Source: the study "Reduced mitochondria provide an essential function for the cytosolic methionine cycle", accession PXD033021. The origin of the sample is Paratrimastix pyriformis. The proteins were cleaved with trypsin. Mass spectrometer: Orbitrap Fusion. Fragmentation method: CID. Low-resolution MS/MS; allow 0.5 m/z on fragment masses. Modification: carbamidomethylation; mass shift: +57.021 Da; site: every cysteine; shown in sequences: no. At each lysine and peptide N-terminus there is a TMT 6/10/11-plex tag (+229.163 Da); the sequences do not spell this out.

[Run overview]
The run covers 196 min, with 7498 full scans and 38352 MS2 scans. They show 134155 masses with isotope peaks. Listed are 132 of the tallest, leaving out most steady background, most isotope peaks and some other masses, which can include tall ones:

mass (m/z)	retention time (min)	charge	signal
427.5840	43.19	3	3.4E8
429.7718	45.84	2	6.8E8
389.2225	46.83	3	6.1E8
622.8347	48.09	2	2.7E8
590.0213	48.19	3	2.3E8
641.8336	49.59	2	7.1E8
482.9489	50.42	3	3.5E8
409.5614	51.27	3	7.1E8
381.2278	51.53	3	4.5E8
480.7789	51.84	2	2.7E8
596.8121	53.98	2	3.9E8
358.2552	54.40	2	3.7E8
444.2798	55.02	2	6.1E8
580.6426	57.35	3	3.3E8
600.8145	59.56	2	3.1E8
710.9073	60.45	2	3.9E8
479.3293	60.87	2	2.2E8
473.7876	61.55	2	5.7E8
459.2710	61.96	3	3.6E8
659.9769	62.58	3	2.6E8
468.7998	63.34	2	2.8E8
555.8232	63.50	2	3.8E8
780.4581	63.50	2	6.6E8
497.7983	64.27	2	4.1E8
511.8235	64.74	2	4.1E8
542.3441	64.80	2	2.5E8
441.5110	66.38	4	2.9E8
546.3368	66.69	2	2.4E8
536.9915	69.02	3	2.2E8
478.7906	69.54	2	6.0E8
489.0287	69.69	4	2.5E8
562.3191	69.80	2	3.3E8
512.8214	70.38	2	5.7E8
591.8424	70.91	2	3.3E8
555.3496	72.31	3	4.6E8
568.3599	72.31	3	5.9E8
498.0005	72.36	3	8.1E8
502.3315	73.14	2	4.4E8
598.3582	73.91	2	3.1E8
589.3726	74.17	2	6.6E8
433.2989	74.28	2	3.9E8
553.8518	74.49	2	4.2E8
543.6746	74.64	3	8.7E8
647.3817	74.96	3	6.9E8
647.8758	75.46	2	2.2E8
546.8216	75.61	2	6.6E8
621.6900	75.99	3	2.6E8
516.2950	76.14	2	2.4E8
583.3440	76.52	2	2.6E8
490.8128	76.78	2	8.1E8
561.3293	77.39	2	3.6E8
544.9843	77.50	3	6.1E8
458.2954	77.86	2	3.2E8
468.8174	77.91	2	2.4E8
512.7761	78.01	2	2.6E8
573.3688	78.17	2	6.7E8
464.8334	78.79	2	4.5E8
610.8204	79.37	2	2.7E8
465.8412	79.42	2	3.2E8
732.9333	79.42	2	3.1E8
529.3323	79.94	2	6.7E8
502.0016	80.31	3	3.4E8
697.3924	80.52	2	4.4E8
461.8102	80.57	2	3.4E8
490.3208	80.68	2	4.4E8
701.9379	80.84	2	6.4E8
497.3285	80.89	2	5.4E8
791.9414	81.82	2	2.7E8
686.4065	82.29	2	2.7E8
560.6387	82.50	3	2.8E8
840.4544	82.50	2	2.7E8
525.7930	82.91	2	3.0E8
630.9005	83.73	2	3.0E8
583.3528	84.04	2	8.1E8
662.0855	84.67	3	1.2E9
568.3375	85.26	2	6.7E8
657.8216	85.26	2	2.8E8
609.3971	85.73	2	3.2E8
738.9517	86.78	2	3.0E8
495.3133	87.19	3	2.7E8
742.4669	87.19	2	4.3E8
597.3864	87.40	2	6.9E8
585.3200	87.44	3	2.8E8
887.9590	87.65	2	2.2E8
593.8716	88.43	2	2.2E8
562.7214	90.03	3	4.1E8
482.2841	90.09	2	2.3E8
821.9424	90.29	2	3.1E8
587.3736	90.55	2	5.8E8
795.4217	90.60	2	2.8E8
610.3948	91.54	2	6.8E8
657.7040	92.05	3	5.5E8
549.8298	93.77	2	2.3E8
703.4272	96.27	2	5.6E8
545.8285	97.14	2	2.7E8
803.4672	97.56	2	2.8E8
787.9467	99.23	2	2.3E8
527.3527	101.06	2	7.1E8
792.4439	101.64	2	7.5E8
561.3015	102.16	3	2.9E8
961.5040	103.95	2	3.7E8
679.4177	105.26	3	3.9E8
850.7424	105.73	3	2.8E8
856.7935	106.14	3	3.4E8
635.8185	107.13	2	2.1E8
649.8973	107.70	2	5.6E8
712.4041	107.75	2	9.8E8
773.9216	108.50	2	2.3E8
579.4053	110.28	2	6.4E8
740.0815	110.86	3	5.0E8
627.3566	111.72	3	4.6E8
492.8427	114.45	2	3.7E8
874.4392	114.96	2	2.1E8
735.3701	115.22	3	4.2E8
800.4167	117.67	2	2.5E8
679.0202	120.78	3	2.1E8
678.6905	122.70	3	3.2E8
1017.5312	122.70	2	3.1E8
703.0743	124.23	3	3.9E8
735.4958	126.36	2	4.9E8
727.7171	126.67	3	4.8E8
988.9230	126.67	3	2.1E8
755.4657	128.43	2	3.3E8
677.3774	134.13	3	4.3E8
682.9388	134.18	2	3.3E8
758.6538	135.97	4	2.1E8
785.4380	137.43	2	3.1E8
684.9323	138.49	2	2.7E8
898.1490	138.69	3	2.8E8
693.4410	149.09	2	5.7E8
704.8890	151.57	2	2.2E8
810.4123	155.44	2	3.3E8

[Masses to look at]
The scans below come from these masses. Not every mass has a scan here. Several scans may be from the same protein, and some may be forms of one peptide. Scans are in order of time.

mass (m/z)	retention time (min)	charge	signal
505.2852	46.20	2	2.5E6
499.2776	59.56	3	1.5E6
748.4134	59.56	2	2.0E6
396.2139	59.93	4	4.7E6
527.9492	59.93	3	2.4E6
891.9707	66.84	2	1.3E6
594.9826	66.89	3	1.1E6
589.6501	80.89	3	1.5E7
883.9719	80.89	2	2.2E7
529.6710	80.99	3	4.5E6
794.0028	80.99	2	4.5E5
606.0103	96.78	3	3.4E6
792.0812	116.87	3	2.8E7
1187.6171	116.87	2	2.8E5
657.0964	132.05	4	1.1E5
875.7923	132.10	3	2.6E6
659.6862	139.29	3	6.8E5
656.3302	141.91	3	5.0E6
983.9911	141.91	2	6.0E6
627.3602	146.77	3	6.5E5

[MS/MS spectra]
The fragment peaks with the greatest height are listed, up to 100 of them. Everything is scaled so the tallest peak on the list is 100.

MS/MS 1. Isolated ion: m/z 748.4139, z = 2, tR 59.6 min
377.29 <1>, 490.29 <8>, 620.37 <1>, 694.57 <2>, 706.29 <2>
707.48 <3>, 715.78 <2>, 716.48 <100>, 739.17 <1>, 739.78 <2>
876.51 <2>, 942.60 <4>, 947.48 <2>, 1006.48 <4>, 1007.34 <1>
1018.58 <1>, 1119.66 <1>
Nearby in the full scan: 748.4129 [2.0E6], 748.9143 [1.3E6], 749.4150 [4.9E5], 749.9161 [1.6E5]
Best hit: M(+15.99)TAAGITDNK
Estimated probability: 90%
Peak annotations:
mz,ion
490.29,y2
620.37,b4
1006.48,b8
1007.34,b8 isotope

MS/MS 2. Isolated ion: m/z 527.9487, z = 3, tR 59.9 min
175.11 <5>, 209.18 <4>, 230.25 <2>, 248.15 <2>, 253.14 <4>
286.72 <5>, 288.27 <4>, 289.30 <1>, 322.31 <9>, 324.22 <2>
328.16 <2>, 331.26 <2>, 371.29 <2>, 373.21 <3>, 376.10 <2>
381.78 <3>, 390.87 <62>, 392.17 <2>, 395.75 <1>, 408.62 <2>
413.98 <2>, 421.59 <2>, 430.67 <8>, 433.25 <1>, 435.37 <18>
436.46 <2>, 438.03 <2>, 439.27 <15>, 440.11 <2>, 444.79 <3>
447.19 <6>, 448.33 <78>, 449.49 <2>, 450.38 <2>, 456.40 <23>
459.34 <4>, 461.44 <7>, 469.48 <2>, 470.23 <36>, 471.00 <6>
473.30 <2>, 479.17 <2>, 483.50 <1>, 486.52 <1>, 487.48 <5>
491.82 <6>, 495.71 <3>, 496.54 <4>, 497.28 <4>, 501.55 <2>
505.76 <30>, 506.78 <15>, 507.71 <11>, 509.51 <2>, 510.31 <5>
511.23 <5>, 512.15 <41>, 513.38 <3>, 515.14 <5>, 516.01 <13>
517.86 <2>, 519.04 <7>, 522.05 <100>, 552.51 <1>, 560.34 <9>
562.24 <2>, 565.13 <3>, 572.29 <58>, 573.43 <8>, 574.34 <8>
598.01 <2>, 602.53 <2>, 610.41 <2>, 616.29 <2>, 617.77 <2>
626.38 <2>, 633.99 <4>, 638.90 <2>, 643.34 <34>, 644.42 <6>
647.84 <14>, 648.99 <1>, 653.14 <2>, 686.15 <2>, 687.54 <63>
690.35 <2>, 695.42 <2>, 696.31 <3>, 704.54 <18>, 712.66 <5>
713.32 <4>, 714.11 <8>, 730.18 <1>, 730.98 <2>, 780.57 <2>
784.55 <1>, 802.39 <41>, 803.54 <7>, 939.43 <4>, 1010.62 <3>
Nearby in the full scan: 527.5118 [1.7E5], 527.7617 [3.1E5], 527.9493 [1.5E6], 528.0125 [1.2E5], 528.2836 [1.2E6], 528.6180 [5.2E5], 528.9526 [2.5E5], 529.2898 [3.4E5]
Best hit: TQLDDHAHFLR
Estimated probability: 99%
Peak annotations:
mz,ion
175.11,y1
288.27,y2
435.37,y3
643.34,y5
322.31,y5^2+
390.87,y6^2+
448.33,y7^2+
459.34,b2
687.54,b4
802.39,b5
939.43,b6
470.23,b6^2+
647.84,b9^2+
704.54,b10^2+
439.27,y7-H2O^2+
505.76,y8^2+ or b7^2+
572.29,y4 or b3
522.05,precursor-H2O^3+
436.46,y3 isotope
644.42,y5 isotope
803.54,b5 isotope

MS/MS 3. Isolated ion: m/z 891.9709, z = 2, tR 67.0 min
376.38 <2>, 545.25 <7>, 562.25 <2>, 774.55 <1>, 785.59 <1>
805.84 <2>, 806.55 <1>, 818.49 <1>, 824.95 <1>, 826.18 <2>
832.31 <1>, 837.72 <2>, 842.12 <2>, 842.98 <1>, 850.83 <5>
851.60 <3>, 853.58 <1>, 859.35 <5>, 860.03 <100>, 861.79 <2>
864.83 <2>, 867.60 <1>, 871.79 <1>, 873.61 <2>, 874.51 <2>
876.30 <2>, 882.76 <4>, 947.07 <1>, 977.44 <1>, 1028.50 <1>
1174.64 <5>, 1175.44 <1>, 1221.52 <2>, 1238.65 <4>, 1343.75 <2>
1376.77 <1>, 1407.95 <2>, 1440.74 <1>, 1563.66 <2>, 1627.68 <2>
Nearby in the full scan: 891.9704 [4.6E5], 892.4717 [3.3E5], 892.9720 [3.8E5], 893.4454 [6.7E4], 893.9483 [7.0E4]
Best hit: LSDM(+15.99)NTANESVK
Estimated probability: 90%
Peak annotations:
mz,ion
1238.65,y9
1221.52,b9
859.35,y6-NH3
882.76,precursor-H2O^2+

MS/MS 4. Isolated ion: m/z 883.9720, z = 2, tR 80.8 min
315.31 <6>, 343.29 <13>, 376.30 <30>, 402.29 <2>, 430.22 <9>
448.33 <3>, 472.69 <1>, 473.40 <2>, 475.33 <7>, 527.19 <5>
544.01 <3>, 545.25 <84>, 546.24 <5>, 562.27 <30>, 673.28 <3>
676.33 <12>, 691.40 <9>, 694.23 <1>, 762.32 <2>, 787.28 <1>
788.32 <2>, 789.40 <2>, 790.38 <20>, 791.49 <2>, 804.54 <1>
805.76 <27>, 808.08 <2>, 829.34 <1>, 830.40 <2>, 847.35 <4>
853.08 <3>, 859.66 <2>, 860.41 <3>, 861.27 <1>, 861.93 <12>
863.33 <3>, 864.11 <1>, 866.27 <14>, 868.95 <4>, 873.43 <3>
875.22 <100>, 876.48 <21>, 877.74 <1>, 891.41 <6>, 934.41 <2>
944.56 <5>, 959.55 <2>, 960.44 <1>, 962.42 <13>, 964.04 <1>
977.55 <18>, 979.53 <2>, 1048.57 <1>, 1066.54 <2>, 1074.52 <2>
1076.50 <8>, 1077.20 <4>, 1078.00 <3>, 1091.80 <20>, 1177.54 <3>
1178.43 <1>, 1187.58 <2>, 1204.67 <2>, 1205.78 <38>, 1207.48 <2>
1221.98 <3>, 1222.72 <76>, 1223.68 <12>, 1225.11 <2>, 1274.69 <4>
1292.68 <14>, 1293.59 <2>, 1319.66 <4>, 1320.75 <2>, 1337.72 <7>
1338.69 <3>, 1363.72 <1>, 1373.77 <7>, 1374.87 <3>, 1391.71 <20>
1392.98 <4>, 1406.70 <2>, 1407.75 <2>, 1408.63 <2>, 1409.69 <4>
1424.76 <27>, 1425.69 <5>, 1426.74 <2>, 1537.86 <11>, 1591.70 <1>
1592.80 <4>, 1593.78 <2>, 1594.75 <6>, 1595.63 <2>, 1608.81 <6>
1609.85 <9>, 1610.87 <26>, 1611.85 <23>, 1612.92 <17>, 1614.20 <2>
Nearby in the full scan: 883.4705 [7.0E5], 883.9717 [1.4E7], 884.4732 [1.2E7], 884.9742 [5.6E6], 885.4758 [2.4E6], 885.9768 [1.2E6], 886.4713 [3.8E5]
Best hit: LSDMNTANESVK
Estimated probability: 99%
Peak annotations:
mz,ion
376.30,y1
475.33,y2
562.27,y3
691.40,y4
805.76,y5
876.48,y6
977.55,y7
1091.80,y8
1222.72,y9
1337.72,y10
1424.76,y11
343.29,b1
430.22,b2
545.25,b3
676.33,b4
790.38,b5
891.41,b6
962.42,b7
1076.50,b8
1205.78,b9
1292.68,b10
1391.71,b11
673.28,y4-H2O
788.32,y5-NH3
1204.67,y9-H2O
1319.66,y10-H2O
1407.75,y11-NH3
527.19,b3-H2O
873.43,b6-H2O
944.56,b7-H2O
1274.69,b10-H2O
1373.77,b11-H2O
315.31,a1
1177.54,a9
875.22,precursor-H2O^2+
546.24,b3 isotope
791.49,b5 isotope
1223.68,y9 isotope
1293.59,b10 isotope
1320.75,y10-H2O isotope
1338.69,y10 isotope
1374.87,b11-H2O isotope
1408.63,y11-NH3 isotope
1425.69,y11 isotope

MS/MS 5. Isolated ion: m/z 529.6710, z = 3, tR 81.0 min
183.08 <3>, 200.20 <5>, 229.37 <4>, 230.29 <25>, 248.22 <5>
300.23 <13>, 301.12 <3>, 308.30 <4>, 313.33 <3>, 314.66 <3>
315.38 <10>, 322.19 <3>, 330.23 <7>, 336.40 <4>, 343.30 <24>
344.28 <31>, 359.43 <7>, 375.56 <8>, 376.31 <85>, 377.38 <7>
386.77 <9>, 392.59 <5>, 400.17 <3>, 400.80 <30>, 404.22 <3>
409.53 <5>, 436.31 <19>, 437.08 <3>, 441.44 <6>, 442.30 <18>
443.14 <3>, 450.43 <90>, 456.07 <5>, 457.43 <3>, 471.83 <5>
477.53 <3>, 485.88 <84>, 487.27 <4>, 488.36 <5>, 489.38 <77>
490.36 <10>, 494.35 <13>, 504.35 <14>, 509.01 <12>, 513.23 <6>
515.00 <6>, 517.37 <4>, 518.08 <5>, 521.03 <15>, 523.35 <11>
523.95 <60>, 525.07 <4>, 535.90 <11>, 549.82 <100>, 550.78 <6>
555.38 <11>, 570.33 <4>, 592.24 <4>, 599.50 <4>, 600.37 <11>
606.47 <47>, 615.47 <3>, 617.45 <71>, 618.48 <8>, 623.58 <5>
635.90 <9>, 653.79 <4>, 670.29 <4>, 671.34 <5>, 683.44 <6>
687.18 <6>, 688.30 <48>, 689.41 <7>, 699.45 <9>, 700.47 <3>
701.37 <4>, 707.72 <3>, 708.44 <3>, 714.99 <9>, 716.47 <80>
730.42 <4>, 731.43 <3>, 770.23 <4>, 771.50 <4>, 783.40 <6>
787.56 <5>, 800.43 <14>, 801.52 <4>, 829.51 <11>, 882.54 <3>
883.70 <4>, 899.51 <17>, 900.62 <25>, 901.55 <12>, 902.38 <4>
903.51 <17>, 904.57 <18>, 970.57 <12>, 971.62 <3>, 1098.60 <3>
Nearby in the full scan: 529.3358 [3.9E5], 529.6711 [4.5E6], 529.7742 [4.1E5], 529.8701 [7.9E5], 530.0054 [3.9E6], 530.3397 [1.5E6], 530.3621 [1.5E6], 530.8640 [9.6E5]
Best hit: RATELVAQLK
Estimated probability: 99%
Peak annotations:
mz,ion
376.31,y1
489.38,y2
617.45,y3
688.30,y4
787.56,y5
900.62,y6
457.43,b2
344.28,b4^2+
800.43,b5
400.80,b5^2+
899.51,b6
450.43,b6^2+
970.57,b7
485.88,b7^2+
1098.60,b8
549.82,b8^2+
606.47,b9^2+
600.37,y3-NH3
523.95,precursor-H2O^3+
377.38,y1 isotope
490.36,y2 isotope
618.48,y3 isotope
689.41,y4 isotope
801.52,b5 isotope
901.55,y6 isotope
971.62,b7 isotope

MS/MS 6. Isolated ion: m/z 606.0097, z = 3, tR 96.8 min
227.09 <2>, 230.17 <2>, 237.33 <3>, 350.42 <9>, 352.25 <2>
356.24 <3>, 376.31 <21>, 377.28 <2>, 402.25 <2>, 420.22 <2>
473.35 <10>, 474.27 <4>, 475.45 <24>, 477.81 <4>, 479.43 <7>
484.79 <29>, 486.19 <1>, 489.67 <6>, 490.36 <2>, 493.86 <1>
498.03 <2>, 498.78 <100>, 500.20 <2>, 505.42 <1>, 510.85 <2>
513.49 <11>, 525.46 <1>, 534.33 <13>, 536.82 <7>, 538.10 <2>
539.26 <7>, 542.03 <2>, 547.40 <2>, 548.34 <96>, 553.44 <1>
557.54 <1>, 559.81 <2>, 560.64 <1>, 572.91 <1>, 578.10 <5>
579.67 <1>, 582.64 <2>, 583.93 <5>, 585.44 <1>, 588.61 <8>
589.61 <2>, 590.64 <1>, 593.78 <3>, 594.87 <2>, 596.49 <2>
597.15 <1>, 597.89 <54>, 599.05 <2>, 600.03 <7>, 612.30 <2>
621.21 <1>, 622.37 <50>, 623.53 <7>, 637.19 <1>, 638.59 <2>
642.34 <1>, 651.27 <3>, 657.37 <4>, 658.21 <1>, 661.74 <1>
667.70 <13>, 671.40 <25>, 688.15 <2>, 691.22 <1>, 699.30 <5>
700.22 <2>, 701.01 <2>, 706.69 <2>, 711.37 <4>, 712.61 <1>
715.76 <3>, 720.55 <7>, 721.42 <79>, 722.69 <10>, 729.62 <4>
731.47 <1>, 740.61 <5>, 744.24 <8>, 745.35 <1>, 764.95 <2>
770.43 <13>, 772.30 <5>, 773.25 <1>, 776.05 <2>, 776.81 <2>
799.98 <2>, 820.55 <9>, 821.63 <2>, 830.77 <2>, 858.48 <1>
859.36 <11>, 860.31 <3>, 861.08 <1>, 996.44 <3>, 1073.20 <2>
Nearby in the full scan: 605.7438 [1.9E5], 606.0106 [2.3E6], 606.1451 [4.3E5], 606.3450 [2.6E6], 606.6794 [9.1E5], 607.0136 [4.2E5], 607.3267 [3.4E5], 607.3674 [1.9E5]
Best hit: AQWEDHVVFVK
Estimated probability: 98%
Peak annotations:
mz,ion
376.31,y1
475.45,y2
622.37,y3
721.42,y4
820.55,y5
479.43,y6^2+
536.82,y7^2+
859.36,b5
996.44,b6
498.78,b6^2+
548.34,b7^2+
597.89,b8^2+
671.40,b9^2+
539.26,b7-H2O^2+
377.28,y1 isotope
623.53,y3 isotope
821.63,y5 isotope
860.31,b5 isotope

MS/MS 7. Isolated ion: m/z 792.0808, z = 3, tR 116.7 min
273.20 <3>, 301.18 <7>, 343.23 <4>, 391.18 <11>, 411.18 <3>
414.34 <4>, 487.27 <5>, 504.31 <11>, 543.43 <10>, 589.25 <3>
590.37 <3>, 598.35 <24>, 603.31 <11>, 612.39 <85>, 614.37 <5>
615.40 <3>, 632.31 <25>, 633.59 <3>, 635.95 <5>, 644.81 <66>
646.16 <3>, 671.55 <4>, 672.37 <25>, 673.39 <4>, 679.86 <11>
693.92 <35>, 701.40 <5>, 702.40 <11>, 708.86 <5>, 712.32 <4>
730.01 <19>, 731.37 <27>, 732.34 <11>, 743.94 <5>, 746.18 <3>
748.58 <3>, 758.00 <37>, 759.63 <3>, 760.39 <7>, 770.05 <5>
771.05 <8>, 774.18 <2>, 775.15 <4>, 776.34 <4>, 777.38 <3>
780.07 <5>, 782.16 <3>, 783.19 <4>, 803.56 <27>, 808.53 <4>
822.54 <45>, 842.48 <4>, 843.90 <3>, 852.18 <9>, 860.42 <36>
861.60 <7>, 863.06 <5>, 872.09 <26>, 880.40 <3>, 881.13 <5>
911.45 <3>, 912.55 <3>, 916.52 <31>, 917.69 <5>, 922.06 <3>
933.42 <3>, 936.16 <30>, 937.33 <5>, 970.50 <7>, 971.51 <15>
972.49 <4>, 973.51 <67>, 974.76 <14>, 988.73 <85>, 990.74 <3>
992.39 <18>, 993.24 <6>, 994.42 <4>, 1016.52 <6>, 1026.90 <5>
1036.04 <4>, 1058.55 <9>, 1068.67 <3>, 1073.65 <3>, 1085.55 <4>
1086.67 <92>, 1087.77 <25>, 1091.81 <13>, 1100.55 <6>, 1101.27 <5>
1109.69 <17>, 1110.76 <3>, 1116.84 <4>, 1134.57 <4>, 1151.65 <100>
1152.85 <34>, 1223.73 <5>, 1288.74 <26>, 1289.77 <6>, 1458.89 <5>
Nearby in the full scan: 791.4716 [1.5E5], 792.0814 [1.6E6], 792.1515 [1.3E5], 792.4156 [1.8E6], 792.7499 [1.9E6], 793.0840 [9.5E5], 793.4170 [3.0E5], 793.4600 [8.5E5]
Best hit: LAEEMLGLHYQEVQISER
Estimated probability: 99%
Peak annotations:
mz,ion
391.18,y3
504.31,y4
632.31,y5
731.37,y6
860.42,y7
1151.65,y9
1288.74,y10
644.81,y10^2+
701.40,y11^2+
1458.89,y12
730.01,y12^2+
852.18,y14^2+
1016.52,y17^2+
343.23,b1
414.34,b2
543.43,b3
672.37,b4
803.56,b5
973.51,b7
1086.67,b8
1223.73,b9
612.39,b9^2+
693.92,b10^2+
758.00,b11^2+
822.54,b12^2+
872.09,b13^2+
936.16,b14^2+
992.39,b15^2+
1036.04,b16^2+
1100.55,b17^2+
614.37,y5-H2O
842.48,y7-H2O
970.50,y8-H2O
971.51,y8-NH3
1134.57,y9-NH3
1068.67,b8-H2O
603.31,b9-H2O^2+
1091.81,b17-H2O^2+
1058.55,a8
916.52,b6 or y15^2+
673.39,b4 isotope
732.34,y6 isotope
861.60,y7 isotope
972.49,y8-NH3 isotope
1087.77,b8 isotope
1152.85,y9 isotope
1289.77,y10 isotope

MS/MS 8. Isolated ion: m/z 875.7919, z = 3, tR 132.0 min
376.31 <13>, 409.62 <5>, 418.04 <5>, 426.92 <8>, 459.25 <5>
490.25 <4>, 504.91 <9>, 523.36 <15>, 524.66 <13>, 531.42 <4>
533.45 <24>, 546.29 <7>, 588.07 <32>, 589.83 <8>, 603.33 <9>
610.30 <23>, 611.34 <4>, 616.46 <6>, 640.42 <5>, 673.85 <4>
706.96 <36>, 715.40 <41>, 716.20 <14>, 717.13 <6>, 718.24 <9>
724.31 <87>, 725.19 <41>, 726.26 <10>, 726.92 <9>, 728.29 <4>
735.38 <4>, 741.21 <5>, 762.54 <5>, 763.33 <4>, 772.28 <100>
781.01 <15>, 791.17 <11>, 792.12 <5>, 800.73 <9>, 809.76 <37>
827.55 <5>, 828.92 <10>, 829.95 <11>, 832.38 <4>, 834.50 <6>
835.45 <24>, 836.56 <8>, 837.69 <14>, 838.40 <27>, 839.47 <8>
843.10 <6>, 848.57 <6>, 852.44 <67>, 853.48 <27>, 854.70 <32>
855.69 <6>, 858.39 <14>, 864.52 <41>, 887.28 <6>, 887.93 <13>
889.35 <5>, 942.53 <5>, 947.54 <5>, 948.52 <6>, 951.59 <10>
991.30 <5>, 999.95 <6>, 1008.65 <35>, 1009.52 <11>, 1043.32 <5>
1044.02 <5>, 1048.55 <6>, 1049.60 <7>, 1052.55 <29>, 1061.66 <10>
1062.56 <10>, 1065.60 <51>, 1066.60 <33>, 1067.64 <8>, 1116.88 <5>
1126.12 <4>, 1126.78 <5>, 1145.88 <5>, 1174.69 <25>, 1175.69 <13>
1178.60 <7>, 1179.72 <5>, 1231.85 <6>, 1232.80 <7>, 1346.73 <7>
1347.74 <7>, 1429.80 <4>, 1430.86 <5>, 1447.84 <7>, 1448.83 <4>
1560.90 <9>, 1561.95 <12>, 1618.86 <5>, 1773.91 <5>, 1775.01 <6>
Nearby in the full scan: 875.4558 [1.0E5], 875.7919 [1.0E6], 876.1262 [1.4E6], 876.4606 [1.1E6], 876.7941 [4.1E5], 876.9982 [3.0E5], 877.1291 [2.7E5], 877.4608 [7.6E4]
Best hit: IFLDNDNLGDTLGGVQNSM(+15.99)K
Estimated probability: 99%
Peak annotations:
mz,ion
376.31,y1
523.36,y2
610.30,y3
852.44,y5
426.92,y5^2+
951.59,y6
504.91,y7^2+
1065.60,y8
533.45,y8^2+
1178.60,y9
589.83,y9^2+
640.42,y10^2+
490.25,b2
603.33,b3
832.38,b5
947.54,b6
1061.66,b7
1174.69,b8
588.07,b8^2+
1346.73,b10
673.85,b10^2+
1447.84,b11
1560.90,b12
781.01,b12^2+
809.76,b13^2+
838.40,b14^2+
1773.91,b15
887.93,b15^2+
834.50,y5-H2O
835.45,y5-NH3
1048.55,y8-NH3
1429.80,b11-H2O
715.40,b11-H2O^2+
772.28,b12-H2O^2+
800.73,b13-H2O^2+
828.92,b14-H2O^2+
942.53,b16-H2O^2+
724.31,y4 or b11^2+
1008.65,y7 or b17^2+
611.34,y3 isotope
836.56,y5-NH3 isotope
853.48,y5 isotope
1066.60,y8 isotope
1175.69,b8 isotope
1179.72,y9 isotope
1347.74,b10 isotope
1448.83,b11 isotope
1775.01,b15 isotope

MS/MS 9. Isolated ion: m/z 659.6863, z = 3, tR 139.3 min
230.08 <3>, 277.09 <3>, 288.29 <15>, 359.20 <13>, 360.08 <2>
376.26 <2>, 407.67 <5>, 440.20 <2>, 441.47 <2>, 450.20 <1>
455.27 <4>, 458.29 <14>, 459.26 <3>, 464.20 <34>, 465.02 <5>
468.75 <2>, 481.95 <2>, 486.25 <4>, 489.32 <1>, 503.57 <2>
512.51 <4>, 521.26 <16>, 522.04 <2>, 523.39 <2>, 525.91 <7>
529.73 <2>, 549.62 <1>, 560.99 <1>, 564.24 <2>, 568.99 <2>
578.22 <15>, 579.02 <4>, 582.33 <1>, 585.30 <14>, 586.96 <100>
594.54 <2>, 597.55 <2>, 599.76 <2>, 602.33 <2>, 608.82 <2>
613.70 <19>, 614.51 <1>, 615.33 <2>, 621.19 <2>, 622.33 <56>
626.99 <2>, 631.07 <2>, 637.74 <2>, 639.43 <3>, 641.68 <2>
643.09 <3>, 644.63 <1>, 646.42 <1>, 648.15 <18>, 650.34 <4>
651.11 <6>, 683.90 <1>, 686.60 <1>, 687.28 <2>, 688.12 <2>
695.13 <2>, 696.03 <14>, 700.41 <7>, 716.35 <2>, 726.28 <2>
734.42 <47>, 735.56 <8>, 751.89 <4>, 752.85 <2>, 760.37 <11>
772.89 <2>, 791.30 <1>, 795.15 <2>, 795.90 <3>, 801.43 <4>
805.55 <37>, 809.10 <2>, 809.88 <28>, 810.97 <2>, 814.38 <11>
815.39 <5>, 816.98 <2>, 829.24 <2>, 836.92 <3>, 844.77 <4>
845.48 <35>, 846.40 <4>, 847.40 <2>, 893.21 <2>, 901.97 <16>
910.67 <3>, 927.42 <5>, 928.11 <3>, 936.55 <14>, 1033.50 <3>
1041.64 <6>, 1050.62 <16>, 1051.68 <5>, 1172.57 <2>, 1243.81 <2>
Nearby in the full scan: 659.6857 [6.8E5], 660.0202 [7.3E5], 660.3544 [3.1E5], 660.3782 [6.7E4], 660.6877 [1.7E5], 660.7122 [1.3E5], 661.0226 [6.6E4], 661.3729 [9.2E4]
Best hit: ANAVDNLNMAFEVALR
Estimated probability: 99%
Peak annotations:
mz,ion
288.29,y2
359.20,y3
458.29,y4
734.42,y6
805.55,y7
936.55,y8
468.75,y8^2+
1050.62,y9
525.91,y9^2+
639.43,y11^2+
486.25,b3
585.30,b4
700.41,b5
814.38,b6
927.42,b7
1041.64,b8
521.26,b8^2+
1172.57,b9
586.96,b9^2+
1243.81,b10
622.33,b10^2+
696.03,b11^2+
760.37,b12^2+
809.88,b13^2+
845.48,b14^2+
901.97,b15^2+
716.35,y6-H2O
578.22,b9-H2O^2+ or b9-NH3^2+
360.08,y3 isotope
459.26,y4 isotope
735.56,y6 isotope
815.39,b6 isotope
1051.68,y9 isotope

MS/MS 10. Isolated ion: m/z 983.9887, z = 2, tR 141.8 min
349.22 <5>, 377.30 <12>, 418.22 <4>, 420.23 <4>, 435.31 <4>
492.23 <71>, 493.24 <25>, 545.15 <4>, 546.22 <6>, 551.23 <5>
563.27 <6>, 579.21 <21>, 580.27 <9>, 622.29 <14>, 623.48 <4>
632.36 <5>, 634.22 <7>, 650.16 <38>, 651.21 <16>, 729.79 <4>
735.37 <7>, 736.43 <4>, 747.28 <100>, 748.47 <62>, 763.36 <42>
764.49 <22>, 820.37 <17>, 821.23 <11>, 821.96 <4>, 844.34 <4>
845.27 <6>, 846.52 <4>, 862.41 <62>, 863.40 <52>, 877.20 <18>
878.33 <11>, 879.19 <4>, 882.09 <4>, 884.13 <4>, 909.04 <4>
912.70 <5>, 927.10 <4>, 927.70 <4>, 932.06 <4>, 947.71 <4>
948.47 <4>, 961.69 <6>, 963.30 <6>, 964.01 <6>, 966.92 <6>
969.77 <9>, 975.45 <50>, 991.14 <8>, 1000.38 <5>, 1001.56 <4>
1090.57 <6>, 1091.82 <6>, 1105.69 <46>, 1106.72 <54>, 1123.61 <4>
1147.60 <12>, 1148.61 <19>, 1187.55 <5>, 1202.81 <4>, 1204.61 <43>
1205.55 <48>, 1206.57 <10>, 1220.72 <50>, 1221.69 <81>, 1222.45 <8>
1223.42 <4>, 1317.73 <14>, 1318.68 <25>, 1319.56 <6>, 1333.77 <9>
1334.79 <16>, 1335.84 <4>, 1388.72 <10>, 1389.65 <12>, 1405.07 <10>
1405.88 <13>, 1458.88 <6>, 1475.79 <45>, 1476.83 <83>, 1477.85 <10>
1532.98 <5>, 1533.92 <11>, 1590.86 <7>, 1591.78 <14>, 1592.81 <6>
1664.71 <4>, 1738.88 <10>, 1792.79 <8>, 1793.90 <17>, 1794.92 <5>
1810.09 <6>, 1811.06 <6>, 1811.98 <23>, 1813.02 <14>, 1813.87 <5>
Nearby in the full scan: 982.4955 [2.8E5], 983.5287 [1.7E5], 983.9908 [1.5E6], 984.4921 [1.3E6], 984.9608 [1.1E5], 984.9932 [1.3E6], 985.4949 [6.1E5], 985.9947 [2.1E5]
Best hit: FDSALGGLDDLAQMER
Estimated probability: 99%
Peak annotations:
mz,ion
435.31,y3
563.27,y4
634.22,y5
747.28,y6
862.41,y7
1090.57,y9
1147.60,y10
1204.61,y11
1317.73,y12
1388.72,y13
1475.79,y14
1590.86,y15
377.30,b1
492.23,b2
579.21,b3
650.16,b4
763.36,b5
820.37,b6
877.20,b7
1105.69,b9
1220.72,b10
1333.77,b11
1792.79,b15
418.22,y3-NH3
545.15,y4-H2O
844.34,y7-H2O
845.27,y7-NH3
1187.55,y11-NH3
632.36,b4-H2O
349.22,a1
551.23,a3
622.29,a4
735.37,a5
493.24,b2 isotope
580.27,b3 isotope
651.21,b4 isotope
748.47,y6 isotope
764.49,b5 isotope
821.23,b6 isotope
878.33,b7 isotope

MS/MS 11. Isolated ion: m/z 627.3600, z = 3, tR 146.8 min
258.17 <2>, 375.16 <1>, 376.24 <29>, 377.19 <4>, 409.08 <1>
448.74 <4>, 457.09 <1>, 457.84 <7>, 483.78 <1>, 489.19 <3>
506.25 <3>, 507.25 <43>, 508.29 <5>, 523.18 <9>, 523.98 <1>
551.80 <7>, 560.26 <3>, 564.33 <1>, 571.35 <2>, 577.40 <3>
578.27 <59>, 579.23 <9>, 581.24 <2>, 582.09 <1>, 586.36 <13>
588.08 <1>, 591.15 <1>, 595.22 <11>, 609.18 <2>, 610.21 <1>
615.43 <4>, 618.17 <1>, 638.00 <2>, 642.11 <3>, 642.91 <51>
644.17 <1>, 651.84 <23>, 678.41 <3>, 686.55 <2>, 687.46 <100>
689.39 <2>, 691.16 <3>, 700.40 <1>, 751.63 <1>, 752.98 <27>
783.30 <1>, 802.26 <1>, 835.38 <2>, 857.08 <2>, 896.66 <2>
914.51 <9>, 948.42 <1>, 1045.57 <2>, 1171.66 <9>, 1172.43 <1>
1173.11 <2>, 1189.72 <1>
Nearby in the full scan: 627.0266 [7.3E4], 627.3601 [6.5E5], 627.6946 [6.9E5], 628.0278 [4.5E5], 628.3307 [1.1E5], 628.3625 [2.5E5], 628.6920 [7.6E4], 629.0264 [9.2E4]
Best hit: LEVETIMGSIAMK
Estimated probability: 99%
Peak annotations:
mz,ion
376.24,y1
507.25,y2
578.27,y3
571.35,b3
700.40,b4
914.51,b6
457.84,b6^2+
1045.57,b7
523.18,b7^2+
551.80,b8^2+
595.22,b9^2+
651.84,b10^2+
687.46,b11^2+
752.98,b12^2+
489.19,y2-H2O
560.26,y3-H2O
448.74,b6-H2O^2+
1171.66,b9-H2O
586.36,b9-H2O^2+
642.91,b10-H2O^2+
678.41,b11-H2O^2+
377.19,y1 isotope
508.29,y2 isotope
579.23,y3 isotope

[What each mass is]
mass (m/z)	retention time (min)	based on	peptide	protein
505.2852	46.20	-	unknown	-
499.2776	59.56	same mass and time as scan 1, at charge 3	M(+15.99)TAAGITDNK	Alpha-actinin A (A0ABQ8U4V7)
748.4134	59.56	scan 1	M(+15.99)TAAGITDNK	Alpha-actinin A (A0ABQ8U4V7)
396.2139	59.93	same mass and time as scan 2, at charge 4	TQLDDHAHFLR	Alpha-actinin A (A0ABQ8U4V7)
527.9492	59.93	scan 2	TQLDDHAHFLR	Alpha-actinin A (A0ABQ8U4V7)
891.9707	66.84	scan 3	LSDM(+15.99)NTANESVK	Alpha-actinin A (A0ABQ8U4V7)
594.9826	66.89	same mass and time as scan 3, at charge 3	LSDM(+15.99)NTANESVK	Alpha-actinin A (A0ABQ8U4V7)
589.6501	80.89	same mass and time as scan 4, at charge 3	LSDMNTANESVK	Alpha-actinin A (A0ABQ8U4V7)
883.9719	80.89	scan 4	LSDMNTANESVK	Alpha-actinin A (A0ABQ8U4V7)
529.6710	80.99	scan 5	RATELVAQLK	Alpha-actinin A (A0ABQ8U4V7)
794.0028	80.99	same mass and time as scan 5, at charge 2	RATELVAQLK	Alpha-actinin A (A0ABQ8U4V7)
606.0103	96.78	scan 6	AQWEDHVVFVK	Alpha-actinin A (A0ABQ8U4V7)
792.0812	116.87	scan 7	LAEEMLGLHYQEVQISER	Alpha-actinin A (A0ABQ8U4V7)
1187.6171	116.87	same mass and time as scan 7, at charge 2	LAEEMLGLHYQEVQISER	Alpha-actinin A (A0ABQ8U4V7)
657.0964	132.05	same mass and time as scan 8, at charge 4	IFLDNDNLGDTLGGVQNSM(+15.99)K	Alpha-actinin A (A0ABQ8U4V7)
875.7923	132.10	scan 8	IFLDNDNLGDTLGGVQNSM(+15.99)K	Alpha-actinin A (A0ABQ8U4V7)
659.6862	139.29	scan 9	ANAVDNLNMAFEVALR	Alpha-actinin A (A0ABQ8U4V7)
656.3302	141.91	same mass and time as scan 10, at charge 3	FDSALGGLDDLAQMER	Alpha-actinin A (A0ABQ8U4V7)
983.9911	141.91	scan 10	FDSALGGLDDLAQMER	Alpha-actinin A (A0ABQ8U4V7)
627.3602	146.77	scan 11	LEVETIMGSIAMK	Alpha-actinin A (A0ABQ8U4V7)

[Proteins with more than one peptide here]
- Scans 1, 2, 3, 4, 5, 6, 7, 8, 9, 10 and 11: 10 peptides of Alpha-actinin A (PAPYR_10900, A0ABQ8U4V7). These scans cover residues 179-194, 260-269, 310-322, 444-463, 486-503, 604-613, 619-630, 705-720, 742-752 and 843-853 of its 1554 residues.